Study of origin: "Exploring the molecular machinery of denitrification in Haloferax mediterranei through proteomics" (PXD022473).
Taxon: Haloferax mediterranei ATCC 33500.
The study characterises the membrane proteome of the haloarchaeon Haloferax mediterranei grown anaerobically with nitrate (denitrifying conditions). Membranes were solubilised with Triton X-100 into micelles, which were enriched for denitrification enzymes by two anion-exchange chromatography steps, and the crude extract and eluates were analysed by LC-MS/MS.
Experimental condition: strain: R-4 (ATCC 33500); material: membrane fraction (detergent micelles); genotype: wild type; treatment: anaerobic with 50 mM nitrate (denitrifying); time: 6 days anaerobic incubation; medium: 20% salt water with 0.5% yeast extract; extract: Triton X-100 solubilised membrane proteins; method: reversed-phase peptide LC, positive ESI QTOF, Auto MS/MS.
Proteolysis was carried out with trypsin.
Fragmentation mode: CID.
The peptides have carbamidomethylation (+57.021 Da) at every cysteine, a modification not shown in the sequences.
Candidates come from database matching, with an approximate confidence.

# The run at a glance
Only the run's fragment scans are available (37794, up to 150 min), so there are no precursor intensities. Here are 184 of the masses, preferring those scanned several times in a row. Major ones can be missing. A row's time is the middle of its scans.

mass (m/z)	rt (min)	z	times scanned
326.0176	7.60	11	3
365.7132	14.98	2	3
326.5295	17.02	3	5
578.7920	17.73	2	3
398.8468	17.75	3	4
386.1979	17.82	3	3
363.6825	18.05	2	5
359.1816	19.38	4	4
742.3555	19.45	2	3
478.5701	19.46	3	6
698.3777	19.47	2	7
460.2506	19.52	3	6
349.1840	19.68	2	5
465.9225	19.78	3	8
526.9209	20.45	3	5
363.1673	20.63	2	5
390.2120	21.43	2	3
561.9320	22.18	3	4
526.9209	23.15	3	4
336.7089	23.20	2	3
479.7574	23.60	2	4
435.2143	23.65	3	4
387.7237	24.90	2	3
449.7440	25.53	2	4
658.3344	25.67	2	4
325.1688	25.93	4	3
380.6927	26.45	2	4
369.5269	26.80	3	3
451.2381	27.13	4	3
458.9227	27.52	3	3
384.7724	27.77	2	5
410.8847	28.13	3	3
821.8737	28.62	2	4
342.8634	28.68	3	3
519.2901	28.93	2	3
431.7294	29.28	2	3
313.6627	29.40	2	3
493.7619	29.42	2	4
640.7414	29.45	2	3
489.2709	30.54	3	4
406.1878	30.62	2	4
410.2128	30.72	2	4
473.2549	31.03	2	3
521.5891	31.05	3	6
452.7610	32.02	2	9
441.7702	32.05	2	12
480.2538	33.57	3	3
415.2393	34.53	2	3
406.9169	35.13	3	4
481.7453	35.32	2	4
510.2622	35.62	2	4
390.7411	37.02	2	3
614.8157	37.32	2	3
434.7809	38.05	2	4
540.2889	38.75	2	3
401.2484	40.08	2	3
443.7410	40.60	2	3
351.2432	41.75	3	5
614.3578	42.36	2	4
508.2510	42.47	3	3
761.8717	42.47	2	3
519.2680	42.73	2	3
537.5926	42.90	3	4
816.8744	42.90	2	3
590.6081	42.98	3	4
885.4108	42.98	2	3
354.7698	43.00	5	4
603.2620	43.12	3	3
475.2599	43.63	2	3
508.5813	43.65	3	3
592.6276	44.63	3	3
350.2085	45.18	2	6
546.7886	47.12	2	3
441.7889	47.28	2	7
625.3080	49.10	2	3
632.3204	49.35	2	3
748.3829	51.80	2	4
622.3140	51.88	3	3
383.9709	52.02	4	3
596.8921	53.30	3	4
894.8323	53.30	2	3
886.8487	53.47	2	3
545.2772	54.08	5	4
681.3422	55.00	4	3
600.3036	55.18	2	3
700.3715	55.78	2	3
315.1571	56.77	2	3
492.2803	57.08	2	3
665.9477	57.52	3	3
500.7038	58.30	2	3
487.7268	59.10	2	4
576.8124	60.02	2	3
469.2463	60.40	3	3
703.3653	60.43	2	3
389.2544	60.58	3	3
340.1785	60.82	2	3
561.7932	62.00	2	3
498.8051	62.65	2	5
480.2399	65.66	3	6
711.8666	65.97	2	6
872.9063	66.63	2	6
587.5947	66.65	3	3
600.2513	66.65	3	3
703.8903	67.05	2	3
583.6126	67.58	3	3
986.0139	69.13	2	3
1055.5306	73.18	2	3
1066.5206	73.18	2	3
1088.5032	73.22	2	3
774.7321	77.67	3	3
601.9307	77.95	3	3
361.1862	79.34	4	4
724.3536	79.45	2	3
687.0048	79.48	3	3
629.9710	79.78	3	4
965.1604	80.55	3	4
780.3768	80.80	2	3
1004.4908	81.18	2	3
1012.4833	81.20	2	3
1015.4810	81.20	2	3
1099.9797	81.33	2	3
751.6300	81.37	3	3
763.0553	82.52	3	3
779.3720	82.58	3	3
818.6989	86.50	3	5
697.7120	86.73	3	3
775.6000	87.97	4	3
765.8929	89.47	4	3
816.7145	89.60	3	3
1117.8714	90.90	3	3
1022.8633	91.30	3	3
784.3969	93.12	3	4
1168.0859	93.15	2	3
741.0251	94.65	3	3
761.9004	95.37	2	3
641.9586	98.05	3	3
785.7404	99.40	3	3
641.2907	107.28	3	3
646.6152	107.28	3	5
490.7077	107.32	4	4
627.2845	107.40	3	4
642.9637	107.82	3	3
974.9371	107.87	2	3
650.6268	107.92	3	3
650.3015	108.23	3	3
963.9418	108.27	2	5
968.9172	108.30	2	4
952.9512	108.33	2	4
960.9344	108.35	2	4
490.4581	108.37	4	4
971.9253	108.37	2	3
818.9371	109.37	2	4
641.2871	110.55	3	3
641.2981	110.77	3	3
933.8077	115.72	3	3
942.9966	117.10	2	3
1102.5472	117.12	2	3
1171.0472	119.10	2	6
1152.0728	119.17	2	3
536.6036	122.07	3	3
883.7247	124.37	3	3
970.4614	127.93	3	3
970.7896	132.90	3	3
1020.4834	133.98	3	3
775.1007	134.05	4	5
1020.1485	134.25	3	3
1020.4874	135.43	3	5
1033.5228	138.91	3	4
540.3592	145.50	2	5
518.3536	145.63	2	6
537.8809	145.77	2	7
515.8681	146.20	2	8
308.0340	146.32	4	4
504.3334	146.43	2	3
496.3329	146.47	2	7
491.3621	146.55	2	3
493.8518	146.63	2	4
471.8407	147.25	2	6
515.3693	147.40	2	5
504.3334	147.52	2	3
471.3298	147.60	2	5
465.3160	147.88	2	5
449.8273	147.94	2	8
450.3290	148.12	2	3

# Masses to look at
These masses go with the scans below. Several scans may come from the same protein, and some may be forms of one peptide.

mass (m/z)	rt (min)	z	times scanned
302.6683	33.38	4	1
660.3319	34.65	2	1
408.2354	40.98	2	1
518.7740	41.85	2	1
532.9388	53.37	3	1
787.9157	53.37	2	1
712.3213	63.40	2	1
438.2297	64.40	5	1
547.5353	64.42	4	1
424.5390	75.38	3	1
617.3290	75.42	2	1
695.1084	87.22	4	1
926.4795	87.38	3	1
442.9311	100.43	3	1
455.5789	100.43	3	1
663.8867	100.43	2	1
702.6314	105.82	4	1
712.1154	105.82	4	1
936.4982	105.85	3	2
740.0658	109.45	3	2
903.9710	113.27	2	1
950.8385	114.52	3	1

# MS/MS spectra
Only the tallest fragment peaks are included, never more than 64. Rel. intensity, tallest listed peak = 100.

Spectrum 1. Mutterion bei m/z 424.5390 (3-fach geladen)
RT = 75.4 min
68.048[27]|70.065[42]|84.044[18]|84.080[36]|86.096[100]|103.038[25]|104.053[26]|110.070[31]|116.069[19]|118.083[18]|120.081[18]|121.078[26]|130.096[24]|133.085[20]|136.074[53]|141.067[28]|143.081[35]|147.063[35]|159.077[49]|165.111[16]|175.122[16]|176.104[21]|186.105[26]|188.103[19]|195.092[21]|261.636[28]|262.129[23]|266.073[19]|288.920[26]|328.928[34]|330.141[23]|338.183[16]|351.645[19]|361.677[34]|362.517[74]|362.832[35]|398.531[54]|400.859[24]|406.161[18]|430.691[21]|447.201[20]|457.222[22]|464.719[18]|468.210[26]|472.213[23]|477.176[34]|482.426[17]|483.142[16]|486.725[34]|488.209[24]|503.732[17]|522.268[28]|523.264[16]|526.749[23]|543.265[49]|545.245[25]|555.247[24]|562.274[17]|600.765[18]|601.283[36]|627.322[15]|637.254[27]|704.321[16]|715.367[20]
What it could be: {"ADLLDAIPSYR plus a calcium ion in place of two protons (+37.947 Da), site not determined": 0.30}
Explained peaks: 70.065 immonium P, 86.096 immonium L/I, 136.074 immonium Y, 159.077 a2, 175.122 y1, 261.636 y4(2+), 338.183 y2, 362.517 y9(3+), 400.859 y10(3+), 486.725 y8(2+), 522.268 y4, 543.265 y9(2+), 637.254 b6

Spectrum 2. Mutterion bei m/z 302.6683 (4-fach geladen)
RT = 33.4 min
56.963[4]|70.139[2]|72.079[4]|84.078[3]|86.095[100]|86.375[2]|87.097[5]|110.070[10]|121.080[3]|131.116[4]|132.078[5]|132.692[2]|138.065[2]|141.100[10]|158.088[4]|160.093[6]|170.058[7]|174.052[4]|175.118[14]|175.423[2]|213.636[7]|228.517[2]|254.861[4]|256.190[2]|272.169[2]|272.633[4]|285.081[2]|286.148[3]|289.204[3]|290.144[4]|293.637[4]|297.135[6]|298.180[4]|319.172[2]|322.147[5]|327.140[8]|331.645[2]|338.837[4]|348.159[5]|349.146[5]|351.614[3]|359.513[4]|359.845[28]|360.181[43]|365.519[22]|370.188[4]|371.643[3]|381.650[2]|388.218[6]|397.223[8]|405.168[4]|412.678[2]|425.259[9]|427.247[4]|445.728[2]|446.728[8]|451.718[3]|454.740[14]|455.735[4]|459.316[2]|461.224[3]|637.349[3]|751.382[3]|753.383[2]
What it could be: {"LWDRPDHIR": 0.90}
Explained peaks: 86.095 immonium L/I, 87.097 immonium L/I M+1, 110.070 immonium H, 175.118 y1, 286.148 b4(2+), 319.172 y5(2+), 365.519 y8(3+), 388.218 y6-18(2+), 397.223 y6(2+), 425.259 y3, 445.728 y7-18(2+), 451.718 b7-18(2+), 454.740 y7(2+)

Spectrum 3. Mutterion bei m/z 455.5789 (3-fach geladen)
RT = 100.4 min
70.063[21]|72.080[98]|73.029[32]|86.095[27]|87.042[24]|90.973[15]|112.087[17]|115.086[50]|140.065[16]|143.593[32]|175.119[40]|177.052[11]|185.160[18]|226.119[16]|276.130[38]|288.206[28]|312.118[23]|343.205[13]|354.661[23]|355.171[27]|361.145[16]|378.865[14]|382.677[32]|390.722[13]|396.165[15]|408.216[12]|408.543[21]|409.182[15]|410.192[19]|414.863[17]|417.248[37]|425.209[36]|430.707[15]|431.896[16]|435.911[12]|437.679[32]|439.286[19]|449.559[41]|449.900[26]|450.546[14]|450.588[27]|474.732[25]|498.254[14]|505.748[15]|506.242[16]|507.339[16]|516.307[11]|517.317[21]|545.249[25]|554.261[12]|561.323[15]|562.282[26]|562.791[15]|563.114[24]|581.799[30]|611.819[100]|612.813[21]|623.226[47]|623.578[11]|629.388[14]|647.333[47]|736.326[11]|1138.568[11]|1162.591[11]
What it could be: {"AAVLDDILVELR with a calcium ion in place of two protons (+37.947 Da); the site is not settled": 0.90}
Explained peaks: 72.080 immonium V, 86.095 immonium L/I, 112.087 immonium R-17, 115.086 a2, 175.119 y1, 288.206 y2, 408.216 y10(3+), 417.248 y3, 431.896 y11(3+), 449.900 precursor-17(3+), 505.748 y8(2+), 516.307 y4, 562.282 y9(2+), 611.819 y10(2+), 623.226 b6, 629.388 y5, 647.333 y11(2+), 736.326 b7

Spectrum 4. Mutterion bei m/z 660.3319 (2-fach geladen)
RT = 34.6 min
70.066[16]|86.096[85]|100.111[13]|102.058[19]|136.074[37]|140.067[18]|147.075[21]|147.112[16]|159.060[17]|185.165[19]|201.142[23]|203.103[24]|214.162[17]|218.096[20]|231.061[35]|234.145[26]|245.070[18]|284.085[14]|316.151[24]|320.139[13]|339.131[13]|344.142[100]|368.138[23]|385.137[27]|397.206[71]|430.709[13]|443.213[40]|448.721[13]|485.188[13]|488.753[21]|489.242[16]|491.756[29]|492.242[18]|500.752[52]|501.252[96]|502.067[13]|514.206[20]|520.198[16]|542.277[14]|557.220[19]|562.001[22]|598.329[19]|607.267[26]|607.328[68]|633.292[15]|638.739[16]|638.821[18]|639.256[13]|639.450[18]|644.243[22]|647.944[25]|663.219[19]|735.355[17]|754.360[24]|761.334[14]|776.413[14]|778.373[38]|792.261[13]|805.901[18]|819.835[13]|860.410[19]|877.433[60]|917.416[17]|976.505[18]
What it could be: {"DDLVVK(carb)EESSR": 0.90}
Explained peaks: 86.096 immonium L/I, 231.061 b2, 316.151 a3, 344.142 b3, 430.709 y7-17(2+), 443.213 b4, 488.753 y8(2+), 542.277 b5, 607.267 y5, 761.334 y6-17, 778.373 y6, 860.410 y7-17, 877.433 y7, 976.505 y8

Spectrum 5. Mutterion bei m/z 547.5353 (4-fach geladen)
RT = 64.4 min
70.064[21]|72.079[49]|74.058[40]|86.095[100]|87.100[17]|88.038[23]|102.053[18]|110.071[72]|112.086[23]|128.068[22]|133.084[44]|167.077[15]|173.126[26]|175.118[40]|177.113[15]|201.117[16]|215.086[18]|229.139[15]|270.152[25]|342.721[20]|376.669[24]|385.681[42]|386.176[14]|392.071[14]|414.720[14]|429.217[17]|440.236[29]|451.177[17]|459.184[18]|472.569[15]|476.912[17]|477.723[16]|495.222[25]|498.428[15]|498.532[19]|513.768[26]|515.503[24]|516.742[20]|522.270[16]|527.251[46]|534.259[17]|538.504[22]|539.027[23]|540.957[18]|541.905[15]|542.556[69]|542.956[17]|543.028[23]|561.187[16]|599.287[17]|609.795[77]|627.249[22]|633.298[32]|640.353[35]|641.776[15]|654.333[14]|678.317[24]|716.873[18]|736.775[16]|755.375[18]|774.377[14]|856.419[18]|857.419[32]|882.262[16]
What it could be: {"DRDFVHTTVFITDTVQHR": 0.90}
Explained peaks: 72.079 immonium V, 86.095 immonium L/I, 87.100 immonium L/I M+1, 88.038 a1, 110.071 immonium H, 112.086 immonium R-17, 175.118 y1, 270.152 y4(2+), 385.681 b6(2+), 440.236 y3, 477.723 b8-18(2+), 522.270 y4-17, 527.251 b9-18(2+), 543.028 precursor-18(4+), 609.795 b10(2+), 633.298 b5, 640.353 y5, 755.375 y6, 774.377 b13(2+), 856.419 y7

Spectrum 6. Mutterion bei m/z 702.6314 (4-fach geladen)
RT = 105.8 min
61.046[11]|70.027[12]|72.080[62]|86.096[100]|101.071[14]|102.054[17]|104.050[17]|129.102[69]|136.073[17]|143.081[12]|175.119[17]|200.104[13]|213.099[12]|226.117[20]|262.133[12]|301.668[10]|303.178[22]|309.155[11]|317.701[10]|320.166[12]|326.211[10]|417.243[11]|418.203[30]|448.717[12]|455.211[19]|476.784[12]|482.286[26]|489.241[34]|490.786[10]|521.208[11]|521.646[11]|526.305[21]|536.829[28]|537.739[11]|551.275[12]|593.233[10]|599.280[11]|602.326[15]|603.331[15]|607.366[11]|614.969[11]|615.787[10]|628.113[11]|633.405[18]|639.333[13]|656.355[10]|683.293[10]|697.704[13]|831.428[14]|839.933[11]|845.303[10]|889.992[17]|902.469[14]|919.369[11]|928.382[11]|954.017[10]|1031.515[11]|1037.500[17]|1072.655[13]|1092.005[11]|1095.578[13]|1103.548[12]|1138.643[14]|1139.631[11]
What it could be: {"VKPNLVLSEASPDELIAEAQTLADQR": 0.90}
Explained peaks: 72.080 immonium V, 86.096 immonium L/I, 101.071 immonium Q, 102.054 immonium E, 175.119 y1, 200.104 internal AQ, 301.668 y5(2+), 303.178 y2, 317.701 b6-17(2+), 326.211 b6(2+), 418.203 y3, 455.211 internal PDEL, 482.286 b9-17(2+), 489.241 y4, 490.786 b9(2+), 526.305 b10(2+), 602.326 y5, 633.405 b6-18, 639.333 internal PDELIA, 656.355 y12-17(2+), 831.428 y7, 902.469 y8, 1031.515 y9, 1138.643 b11

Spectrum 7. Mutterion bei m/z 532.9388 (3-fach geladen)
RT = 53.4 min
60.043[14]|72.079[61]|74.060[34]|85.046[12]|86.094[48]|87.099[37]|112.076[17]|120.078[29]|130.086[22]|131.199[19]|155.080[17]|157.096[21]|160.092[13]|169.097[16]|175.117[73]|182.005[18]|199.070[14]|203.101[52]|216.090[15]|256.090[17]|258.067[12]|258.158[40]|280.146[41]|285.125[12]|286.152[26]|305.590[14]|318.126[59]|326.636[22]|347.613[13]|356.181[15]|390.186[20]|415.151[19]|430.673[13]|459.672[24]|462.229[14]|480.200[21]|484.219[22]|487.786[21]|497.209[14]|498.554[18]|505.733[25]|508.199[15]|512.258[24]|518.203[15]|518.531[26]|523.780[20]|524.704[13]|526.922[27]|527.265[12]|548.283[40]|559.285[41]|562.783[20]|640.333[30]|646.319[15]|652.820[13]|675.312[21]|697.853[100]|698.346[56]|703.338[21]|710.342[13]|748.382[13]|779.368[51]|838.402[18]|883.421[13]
What it could be: unidentified

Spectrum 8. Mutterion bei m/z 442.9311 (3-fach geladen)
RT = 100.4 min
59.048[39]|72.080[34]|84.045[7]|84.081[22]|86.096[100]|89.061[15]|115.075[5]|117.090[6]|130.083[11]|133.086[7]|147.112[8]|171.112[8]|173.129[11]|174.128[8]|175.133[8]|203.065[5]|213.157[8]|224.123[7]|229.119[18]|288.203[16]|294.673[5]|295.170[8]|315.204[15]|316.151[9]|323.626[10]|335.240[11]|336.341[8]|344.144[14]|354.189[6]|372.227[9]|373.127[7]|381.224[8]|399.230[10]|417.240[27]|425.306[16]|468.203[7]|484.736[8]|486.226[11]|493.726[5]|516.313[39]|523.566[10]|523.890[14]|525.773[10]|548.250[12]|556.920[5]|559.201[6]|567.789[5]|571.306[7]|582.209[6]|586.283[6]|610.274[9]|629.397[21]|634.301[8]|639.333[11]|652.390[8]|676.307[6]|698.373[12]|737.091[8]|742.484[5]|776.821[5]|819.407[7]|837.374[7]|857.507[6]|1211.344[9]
Relative to scan 3, the neutral mass is about 37.94 Da lighter. The peaks in common include that scan's y2, y3, y4 and y5. Shifted by that mass: that scan's b7 to 698.373.
What it could be: {"AAVLDDILVELR": 0.90}
Explained peaks: 72.080 immonium V, 84.045 immonium E-18, 86.096 immonium L/I, 288.203 y2, 315.204 y5(2+), 344.144 internal LDD, 399.230 y3-18, 417.240 y3, 516.313 y4, 629.397 y5, 698.373 b7, 742.484 y6, 857.507 y7

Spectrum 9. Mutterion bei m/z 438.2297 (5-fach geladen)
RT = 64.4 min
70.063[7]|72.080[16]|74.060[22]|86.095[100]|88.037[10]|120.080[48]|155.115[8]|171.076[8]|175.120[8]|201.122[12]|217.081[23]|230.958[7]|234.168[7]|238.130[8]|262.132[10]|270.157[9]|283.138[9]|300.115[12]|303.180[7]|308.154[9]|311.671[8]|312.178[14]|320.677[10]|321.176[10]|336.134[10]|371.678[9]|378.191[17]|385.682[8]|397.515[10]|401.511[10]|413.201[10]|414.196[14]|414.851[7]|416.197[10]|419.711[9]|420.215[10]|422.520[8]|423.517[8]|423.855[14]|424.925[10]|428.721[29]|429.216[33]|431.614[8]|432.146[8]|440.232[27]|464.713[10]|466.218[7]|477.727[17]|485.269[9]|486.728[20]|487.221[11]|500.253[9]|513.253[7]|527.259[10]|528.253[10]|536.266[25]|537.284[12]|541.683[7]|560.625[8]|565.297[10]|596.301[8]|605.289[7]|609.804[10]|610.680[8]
Same neutral mass as scan 5, at another charge and at about the same time. The peaks in common include that scan's b6(2+), b10(2+), y1, y3 and y4(2+).
What it could be: {"DRDFVHTTVFITDTVQHR": 0.90}
Explained peaks: 72.080 immonium V, 74.060 immonium T, 86.095 immonium L/I, 120.080 immonium F, 175.120 y1, 201.122 internal TV, 217.081 internal TD, 270.157 y4(2+), 308.154 b5-18(2+), 311.671 y5-18(2+), 312.178 y2, 320.677 y5(2+), 378.191 y6(2+), 385.682 b6(2+), 419.711 y7-18(2+), 428.721 y7(2+), 440.232 y3, 477.727 b8-18(2+), 485.269 y8(2+), 486.728 b8(2+), 527.259 b9-18(2+), 536.266 b9(2+), 609.804 b10(2+)

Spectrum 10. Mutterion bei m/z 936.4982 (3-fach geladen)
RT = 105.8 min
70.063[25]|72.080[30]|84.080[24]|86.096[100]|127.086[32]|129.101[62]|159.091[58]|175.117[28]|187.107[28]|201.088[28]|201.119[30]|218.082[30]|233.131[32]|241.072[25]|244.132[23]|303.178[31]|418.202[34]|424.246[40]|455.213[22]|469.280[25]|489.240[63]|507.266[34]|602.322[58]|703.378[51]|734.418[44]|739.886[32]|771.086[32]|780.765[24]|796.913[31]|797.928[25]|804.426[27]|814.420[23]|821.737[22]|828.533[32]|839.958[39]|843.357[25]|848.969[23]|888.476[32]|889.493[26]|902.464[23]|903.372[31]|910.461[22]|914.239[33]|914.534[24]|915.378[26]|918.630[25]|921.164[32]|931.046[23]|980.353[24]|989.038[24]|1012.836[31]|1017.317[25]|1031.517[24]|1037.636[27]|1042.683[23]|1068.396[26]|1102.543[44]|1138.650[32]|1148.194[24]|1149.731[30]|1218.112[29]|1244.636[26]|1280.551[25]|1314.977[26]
Same neutral mass as scan 6, at another charge and at about the same time. Shared peaks include scan 6's b11, y1, y2, y3, y4, y5, y8 and y9.
What it could be: {"VKPNLVLSEASPDELIAEAQTLADQR": 0.90}
Explained peaks: 70.063 immonium P, 72.080 immonium V, 84.080 immonium K-17, 86.096 immonium L/I, 175.117 y1, 303.178 y2, 418.202 y3, 455.213 internal PDEL, 489.240 y4, 602.322 y5, 703.378 y6, 814.420 y7-17, 902.464 y8, 989.038 b19(2+), 1031.517 y9, 1102.543 y10, 1138.650 b11, 1244.636 b24-17(2+)

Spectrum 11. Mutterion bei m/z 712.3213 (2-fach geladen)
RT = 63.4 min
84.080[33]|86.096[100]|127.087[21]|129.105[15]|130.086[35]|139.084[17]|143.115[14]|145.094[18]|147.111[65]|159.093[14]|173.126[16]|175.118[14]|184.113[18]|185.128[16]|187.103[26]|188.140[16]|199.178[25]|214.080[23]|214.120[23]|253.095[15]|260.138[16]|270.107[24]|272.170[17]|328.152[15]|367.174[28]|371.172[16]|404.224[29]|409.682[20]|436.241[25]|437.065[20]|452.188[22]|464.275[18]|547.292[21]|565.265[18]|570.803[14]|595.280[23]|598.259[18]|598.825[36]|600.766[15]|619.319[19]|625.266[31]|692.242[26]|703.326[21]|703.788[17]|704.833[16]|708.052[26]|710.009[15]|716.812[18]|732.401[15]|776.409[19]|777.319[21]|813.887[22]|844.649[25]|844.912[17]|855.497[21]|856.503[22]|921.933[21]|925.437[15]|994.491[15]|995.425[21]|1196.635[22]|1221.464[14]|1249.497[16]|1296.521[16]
What it could be: unassigned

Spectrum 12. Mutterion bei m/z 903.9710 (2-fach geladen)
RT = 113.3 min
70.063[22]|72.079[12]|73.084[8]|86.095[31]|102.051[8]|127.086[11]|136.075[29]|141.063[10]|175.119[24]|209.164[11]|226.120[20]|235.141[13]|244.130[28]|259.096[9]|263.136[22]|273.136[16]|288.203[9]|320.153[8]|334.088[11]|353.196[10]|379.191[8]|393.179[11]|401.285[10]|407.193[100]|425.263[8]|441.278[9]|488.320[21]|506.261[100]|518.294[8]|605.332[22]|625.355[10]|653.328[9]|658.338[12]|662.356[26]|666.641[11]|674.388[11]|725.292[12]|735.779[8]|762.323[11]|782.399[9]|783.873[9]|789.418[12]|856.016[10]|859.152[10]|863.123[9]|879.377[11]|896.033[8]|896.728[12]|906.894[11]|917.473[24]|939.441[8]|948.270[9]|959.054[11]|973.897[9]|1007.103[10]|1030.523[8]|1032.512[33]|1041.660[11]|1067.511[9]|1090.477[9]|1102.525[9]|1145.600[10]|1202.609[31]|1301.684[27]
What it could be: {"(carb)-TVYVVGLDGADWSLLR": 0.90}
Explained peaks: 72.079 immonium V, 86.095 immonium L/I, 136.075 immonium Y, 175.119 y1, 226.120 b2-18, 244.130 b2, 288.203 y2, 379.191 a3, 401.285 y3, 407.193 b3, 488.320 y4, 506.261 b4, 605.332 b5, 662.356 b6, 674.388 y5, 782.399 y14(2+), 789.418 y6, 917.473 y8, 1032.512 y9, 1145.600 y10, 1202.609 y11, 1301.684 y12

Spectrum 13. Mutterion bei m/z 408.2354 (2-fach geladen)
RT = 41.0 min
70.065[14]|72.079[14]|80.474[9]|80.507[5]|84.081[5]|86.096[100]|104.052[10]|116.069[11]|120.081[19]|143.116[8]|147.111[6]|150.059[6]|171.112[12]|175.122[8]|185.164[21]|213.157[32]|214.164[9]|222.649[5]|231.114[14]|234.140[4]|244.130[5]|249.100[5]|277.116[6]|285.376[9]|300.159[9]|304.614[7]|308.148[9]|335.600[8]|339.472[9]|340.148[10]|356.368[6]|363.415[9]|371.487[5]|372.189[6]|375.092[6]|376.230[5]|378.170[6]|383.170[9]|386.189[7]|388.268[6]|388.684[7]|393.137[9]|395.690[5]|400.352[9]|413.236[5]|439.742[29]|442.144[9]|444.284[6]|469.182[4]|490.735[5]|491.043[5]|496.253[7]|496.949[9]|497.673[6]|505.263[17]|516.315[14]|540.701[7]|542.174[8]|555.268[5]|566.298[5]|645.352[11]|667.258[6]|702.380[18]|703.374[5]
What it could be: {"LGELLDR": 0.98}
Explained peaks: 86.096 immonium L/I, 143.116 a2, 171.112 b2, 175.122 y1, 300.159 b3, 413.236 b4, 516.315 y4, 645.352 y5, 702.380 y6

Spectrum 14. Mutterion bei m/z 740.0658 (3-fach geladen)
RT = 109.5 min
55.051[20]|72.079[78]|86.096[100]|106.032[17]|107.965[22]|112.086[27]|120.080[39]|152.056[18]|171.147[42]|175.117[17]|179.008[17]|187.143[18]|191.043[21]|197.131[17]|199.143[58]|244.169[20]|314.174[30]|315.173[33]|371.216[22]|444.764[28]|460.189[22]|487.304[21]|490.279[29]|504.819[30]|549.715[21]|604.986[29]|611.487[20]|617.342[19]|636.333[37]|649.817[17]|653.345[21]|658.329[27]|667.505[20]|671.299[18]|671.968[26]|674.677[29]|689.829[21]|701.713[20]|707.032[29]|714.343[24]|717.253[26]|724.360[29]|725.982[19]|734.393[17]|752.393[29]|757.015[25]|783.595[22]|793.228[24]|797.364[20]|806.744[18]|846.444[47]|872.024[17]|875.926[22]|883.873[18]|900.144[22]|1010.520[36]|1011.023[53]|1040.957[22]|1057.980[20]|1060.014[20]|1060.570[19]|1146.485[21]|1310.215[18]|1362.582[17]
What it could be: not identified

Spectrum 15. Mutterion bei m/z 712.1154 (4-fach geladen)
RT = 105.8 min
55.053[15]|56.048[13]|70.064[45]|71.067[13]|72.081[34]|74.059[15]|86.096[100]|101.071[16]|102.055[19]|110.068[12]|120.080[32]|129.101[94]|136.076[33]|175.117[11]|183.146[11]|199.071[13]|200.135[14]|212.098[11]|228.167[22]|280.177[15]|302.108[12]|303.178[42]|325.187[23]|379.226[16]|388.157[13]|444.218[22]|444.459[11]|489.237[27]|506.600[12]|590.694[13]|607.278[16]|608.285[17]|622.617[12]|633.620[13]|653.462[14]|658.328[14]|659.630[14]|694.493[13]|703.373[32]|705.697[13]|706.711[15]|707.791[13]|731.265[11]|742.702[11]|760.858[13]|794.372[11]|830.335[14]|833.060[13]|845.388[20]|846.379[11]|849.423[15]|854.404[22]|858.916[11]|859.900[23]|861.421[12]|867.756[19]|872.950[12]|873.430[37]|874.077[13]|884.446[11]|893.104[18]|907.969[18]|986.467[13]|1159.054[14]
What it could be: {"VKPNLVLSEASPDELIAEAQTLADQR plus a potassium ion in place of a proton (+37.956 Da), site not determined": 0.40}
Explained peaks: 70.064 immonium P, 72.081 immonium V, 74.059 immonium T, 86.096 immonium L/I, 101.071 immonium Q, 102.055 immonium E, 175.117 y1, 228.167 b2, 303.178 y2, 325.187 internal PNL, 489.237 y4, 703.373 y6, 845.388 y15-18(2+), 854.404 y15(2+), 884.446 y8-18, 907.969 b17(2+)

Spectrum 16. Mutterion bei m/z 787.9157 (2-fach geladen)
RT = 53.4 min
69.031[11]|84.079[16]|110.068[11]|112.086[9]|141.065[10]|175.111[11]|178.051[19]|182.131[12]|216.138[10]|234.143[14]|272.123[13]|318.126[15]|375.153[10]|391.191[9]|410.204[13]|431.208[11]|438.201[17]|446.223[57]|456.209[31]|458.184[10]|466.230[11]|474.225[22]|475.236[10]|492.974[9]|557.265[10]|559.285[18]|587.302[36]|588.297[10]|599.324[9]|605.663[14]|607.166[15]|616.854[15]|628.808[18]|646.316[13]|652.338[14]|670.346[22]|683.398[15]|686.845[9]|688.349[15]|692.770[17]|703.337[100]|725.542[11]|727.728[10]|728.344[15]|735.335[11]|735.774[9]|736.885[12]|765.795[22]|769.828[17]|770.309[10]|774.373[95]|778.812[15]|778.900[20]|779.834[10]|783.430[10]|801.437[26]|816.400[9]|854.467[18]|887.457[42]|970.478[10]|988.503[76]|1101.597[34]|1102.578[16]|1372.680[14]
What it could be: {"TTDGVLTIAGSPASER": 0.90}
Explained peaks: 112.086 immonium R-17, 175.111 a2, 272.123 internal DGV, 318.126 b3, 375.153 b4, 391.191 y3, 446.223 a5, 456.209 b5-18, 474.225 b5, 559.285 y5, 587.302 b6, 646.316 y6, 670.346 b7-18, 686.845 y14(2+), 688.349 b7, 703.337 y7, 774.373 y8, 778.900 precursor-18(2+), 783.430 b8-18, 801.437 b8, 854.467 b9-18, 887.457 y9, 970.478 y10-18, 988.503 y10, 1101.597 y11, 1372.680 y14

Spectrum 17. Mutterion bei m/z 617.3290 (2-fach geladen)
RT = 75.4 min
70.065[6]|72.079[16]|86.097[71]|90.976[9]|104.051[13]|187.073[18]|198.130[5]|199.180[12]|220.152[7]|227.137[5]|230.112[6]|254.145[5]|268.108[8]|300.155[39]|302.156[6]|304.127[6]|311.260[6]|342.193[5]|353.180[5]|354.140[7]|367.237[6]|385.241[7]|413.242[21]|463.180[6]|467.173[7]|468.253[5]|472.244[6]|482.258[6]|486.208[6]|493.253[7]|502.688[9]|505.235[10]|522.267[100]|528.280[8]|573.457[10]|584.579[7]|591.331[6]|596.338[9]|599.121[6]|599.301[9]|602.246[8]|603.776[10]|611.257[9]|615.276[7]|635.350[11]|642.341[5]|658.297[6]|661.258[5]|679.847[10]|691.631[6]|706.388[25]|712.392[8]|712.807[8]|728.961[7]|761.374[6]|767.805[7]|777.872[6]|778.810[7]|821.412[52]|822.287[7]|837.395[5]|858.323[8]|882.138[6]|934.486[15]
What it could be: {"ADLLDAIPSYR": 0.99}
Explained peaks: 70.065 immonium P, 86.097 immonium L/I, 187.073 b2, 300.155 b3, 413.242 b4, 505.235 y4-17, 522.267 y4, 599.301 b6, 635.350 y5, 706.388 y6, 712.392 b7, 821.412 y7, 934.486 y8

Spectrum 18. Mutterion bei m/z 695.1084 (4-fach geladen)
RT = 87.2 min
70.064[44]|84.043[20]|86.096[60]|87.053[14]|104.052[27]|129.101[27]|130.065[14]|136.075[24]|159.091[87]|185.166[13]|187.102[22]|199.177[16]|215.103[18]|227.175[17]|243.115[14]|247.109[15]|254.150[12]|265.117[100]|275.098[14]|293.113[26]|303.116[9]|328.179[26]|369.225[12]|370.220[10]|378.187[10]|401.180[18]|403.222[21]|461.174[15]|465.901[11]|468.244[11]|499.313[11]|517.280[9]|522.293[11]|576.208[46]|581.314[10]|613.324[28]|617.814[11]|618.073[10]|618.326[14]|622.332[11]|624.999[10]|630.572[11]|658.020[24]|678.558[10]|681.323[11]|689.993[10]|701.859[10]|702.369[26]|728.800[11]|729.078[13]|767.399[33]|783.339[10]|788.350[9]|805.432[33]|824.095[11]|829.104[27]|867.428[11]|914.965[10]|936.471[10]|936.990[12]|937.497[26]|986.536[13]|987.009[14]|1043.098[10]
What it could be: {"EYWDVLVDAGVKPGVVNMPTTHPPR": 0.90}
Explained peaks: 70.064 immonium P, 84.043 immonium E-18, 86.096 immonium L/I, 104.052 immonium M, 136.075 immonium Y, 159.091 immonium W, 215.103 internal DV, 254.150 internal PGV, 265.117 a2, 275.098 b2-18, 293.113 b2, 369.225 y3, 401.180 internal WDV, 403.222 y7(2+), 468.244 y13(3+), 576.208 b4-18, 624.999 y18(3+), 658.020 y19(3+), 701.859 y13(2+), 788.350 b6-18, 805.432 y7, 829.104 y23(3+), 936.471 y8, 936.990 y18(2+), 986.536 y19(2+), 987.009 b18(2+)

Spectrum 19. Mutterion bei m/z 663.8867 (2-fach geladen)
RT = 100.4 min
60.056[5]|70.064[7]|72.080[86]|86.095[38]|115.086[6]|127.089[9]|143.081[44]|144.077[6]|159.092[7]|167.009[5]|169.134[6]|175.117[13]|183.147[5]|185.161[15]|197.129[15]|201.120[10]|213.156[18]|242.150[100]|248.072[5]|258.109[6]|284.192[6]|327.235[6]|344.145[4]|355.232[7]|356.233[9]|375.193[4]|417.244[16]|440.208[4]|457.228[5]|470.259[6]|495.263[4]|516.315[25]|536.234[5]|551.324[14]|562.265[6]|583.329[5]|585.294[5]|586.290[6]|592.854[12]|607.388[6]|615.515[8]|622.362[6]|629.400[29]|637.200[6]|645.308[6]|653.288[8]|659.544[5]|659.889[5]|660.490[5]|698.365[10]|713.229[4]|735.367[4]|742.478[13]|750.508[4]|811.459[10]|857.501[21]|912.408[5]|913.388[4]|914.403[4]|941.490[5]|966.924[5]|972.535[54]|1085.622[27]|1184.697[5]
The same neutral mass as scan 8, in a different charge state and at about the same time. Recurring here: that scan's b7, y3, y4, y5, y6 and y7.
What it could be: {"AAVLDDILVELR": 0.99}
Explained peaks: 72.080 immonium V, 86.095 immonium L/I, 115.086 a2, 143.081 b2, 175.117 y1, 242.150 b3, 344.145 internal LDD, 355.232 b4, 417.244 y3, 457.228 internal LDDI, 470.259 b5, 516.315 y4, 585.294 b6, 592.854 y10(2+), 629.400 y5, 698.365 b7, 742.478 y6, 811.459 b8, 857.501 y7, 972.535 y8, 1085.622 y9, 1184.697 y10

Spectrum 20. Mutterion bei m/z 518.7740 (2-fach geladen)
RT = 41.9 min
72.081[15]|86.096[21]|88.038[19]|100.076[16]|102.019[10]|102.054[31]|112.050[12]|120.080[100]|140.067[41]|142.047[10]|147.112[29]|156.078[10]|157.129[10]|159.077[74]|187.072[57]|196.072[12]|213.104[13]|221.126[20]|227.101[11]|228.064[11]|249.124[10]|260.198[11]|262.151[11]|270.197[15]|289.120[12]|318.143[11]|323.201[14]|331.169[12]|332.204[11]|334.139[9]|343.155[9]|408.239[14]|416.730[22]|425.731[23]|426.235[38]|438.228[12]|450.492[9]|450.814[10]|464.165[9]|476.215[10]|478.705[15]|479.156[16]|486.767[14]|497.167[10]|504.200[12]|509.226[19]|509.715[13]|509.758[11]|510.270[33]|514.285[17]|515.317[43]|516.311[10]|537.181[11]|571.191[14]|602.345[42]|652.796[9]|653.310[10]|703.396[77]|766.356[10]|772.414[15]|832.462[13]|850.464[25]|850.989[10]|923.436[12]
What it could be: {"GEFTSPASLK": 0.99}
Explained peaks: 86.096 immonium L/I, 102.054 immonium E, 120.080 immonium F, 147.112 y1, 159.077 a2, 187.072 b2, 221.126 internal FT-28, 249.124 internal FT, 260.198 y2, 334.139 b3, 416.730 y8-18(2+), 425.731 y8(2+), 504.200 b5-18, 509.758 precursor-18(2+), 515.317 y5, 602.345 y6, 703.396 y7, 832.462 y8-18, 850.464 y8

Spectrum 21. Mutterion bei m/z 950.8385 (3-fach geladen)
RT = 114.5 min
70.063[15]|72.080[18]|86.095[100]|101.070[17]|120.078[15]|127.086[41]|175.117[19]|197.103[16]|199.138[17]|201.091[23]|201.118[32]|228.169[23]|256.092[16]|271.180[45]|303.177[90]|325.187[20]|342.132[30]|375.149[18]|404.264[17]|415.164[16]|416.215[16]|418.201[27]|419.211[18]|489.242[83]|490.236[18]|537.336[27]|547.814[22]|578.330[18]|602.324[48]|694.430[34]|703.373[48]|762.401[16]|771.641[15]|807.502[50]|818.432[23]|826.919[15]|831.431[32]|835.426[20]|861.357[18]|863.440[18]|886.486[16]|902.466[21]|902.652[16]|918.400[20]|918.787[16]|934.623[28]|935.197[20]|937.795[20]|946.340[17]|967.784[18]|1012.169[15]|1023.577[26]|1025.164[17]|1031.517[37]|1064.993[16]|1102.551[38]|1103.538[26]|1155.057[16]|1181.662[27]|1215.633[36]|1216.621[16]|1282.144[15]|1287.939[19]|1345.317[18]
Compared with scan 6, this peptide measures about 43.00 Da heavier. Recurring here: scan 6's y1, y2, y3, y4, y5, y7, y8 and y9. Shifted by that mass, divided by the ion's charge: scan 6's b10(2+) to 547.814, b11 to 1181.662.
What it could be: {"VK(carb)PNLVLSEASPDELIAEAQTLADQR": 0.50, "(carb)-VKPNLVLSEASPDELIAEAQTLADQR": 0.30}
The doubt is over which residue is modified.
Explained peaks, taking the likeliest candidate: 70.063 immonium P, 72.080 immonium V, 86.095 immonium L/I, 101.070 immonium Q, 127.086 b2-18(2+), 175.117 y1, 201.091 y3-17(2+), 271.180 b2, 303.177 y2, 325.187 internal PNL, 342.132 internal PDE, 375.149 internal SEAS, 404.264 b7(2+), 416.215 y7(2+), 418.201 y3, 489.242 y4, 537.336 internal PNLVL, 547.814 b10(2+), 578.330 b5-17, 602.324 y5, 694.430 b6, 703.373 y6, 807.502 b7, 818.432 b15(2+), 826.919 y15-17(2+), 831.431 y7, 835.426 y15(2+), 902.466 y8, 1023.577 b9, 1031.517 y9, 1102.551 y10, 1181.662 b11, 1215.633 y11, 1282.144 y24-17(2+)

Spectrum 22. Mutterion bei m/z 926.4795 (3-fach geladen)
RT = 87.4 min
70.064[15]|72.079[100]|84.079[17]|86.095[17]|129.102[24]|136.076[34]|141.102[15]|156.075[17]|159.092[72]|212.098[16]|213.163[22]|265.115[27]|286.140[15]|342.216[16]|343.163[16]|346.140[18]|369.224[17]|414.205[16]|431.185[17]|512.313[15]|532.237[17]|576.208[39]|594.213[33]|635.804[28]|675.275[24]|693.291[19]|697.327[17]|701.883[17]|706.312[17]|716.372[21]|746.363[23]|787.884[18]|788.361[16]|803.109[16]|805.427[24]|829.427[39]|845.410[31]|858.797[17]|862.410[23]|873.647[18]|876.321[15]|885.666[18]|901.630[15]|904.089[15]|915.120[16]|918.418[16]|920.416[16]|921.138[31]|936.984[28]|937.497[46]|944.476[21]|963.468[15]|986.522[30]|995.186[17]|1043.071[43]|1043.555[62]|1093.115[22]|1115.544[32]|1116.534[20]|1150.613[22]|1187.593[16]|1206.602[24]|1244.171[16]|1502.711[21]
Same neutral mass as scan 18, in a different charge state and at about the same time. Recurring here: that scan's y3, y7, y18(2+) and y19(2+).
What it could be: {"EYWDVLVDAGVKPGVVNMPTTHPPR": 0.90}
Explained peaks: 70.064 immonium P, 72.079 immonium V, 84.079 immonium K-17, 86.095 immonium L/I, 136.076 immonium Y, 159.092 immonium W, 265.115 a2, 286.140 internal VDA, 343.163 internal VDAG, 369.224 y3, 576.208 b4-18, 594.213 b4, 675.275 b5-18, 693.291 b5, 788.361 b6-18, 805.427 y7, 936.984 y18(2+), 986.522 y19(2+), 1043.071 y20(2+)

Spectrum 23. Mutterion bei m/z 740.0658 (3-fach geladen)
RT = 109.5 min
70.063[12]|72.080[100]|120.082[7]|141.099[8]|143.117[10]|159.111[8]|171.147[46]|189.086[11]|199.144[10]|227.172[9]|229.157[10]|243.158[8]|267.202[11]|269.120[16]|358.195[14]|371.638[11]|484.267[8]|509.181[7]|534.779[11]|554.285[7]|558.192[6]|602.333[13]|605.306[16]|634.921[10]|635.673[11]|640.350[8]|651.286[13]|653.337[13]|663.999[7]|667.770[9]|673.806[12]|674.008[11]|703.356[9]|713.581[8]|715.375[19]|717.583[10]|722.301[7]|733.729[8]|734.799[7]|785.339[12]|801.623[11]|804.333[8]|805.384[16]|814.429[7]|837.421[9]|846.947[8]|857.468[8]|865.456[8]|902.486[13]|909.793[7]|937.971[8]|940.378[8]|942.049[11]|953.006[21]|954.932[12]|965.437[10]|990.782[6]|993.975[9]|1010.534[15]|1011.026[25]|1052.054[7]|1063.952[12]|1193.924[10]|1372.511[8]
What it could be: unknown

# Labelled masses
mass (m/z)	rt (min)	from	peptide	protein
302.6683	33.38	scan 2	LWDRPDHIR	Type I phosphodiesterase/nucleotide pyrophosphatase (I3R4Y2)
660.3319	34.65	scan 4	DDLVVK(carb)EESSR	Type I phosphodiesterase/nucleotide pyrophosphatase (I3R4Y2)
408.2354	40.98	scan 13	LGELLDR	Type I phosphodiesterase/nucleotide pyrophosphatase (I3R4Y2)
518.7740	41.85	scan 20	GEFTSPASLK	Type I phosphodiesterase/nucleotide pyrophosphatase (I3R4Y2)
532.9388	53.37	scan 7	unlabelled	-
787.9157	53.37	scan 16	TTDGVLTIAGSPASER	Type I phosphodiesterase/nucleotide pyrophosphatase (I3R4Y2)
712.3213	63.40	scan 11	unlabelled	-
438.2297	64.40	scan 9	DRDFVHTTVFITDTVQHR	Type I phosphodiesterase/nucleotide pyrophosphatase (I3R4Y2)
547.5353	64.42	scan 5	DRDFVHTTVFITDTVQHR	Type I phosphodiesterase/nucleotide pyrophosphatase (I3R4Y2)
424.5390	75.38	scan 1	ADLLDAIPSYR and a calcium ion in place of two protons (+37.947 Da), position not fixed by the fragments (only a guess)	Type I phosphodiesterase/nucleotide pyrophosphatase (I3R4Y2), if the peptide is right
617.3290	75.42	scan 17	ADLLDAIPSYR	Type I phosphodiesterase/nucleotide pyrophosphatase (I3R4Y2)
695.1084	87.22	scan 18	EYWDVLVDAGVKPGVVNMPTTHPPR	Type I phosphodiesterase/nucleotide pyrophosphatase (I3R4Y2)
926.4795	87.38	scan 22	EYWDVLVDAGVKPGVVNMPTTHPPR	Type I phosphodiesterase/nucleotide pyrophosphatase (I3R4Y2)
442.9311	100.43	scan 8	AAVLDDILVELR	Membrane protein (I3R426)
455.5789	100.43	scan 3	AAVLDDILVELR and a calcium ion in place of two protons (+37.947 Da), position not fixed by the fragments	Membrane protein (I3R426)
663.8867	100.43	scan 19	AAVLDDILVELR	Membrane protein (I3R426)
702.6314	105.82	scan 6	VKPNLVLSEASPDELIAEAQTLADQR	Type I phosphodiesterase/nucleotide pyrophosphatase (I3R4Y2)
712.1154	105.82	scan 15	VKPNLVLSEASPDELIAEAQTLADQR plus a potassium ion in place of a proton (+37.956 Da), site not determined (only a guess)	Type I phosphodiesterase/nucleotide pyrophosphatase (I3R4Y2), if the peptide is right
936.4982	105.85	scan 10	VKPNLVLSEASPDELIAEAQTLADQR	Type I phosphodiesterase/nucleotide pyrophosphatase (I3R4Y2)
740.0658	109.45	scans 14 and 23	unlabelled	-
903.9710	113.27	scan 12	(carb)-TVYVVGLDGADWSLLR	Type I phosphodiesterase/nucleotide pyrophosphatase (I3R4Y2)
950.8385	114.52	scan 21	VK(carb)PNLVLSEASPDELIAEAQTLADQR (uncertain)	Type I phosphodiesterase/nucleotide pyrophosphatase (I3R4Y2), if the peptide is right

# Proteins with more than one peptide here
- Scans 2, 4, 5, 6, 9, 10, 12, 13, 16, 17, 18, 20 and 22: 10 peptides of Type I phosphodiesterase/nucleotide pyrophosphatase (HFX_1586, I3R4Y2). These scans cover residues 2-17, 91-178, 190-216, 226-232 and 263-273 of its 517 residues. Scans 1, 15 and 21 may belong here too.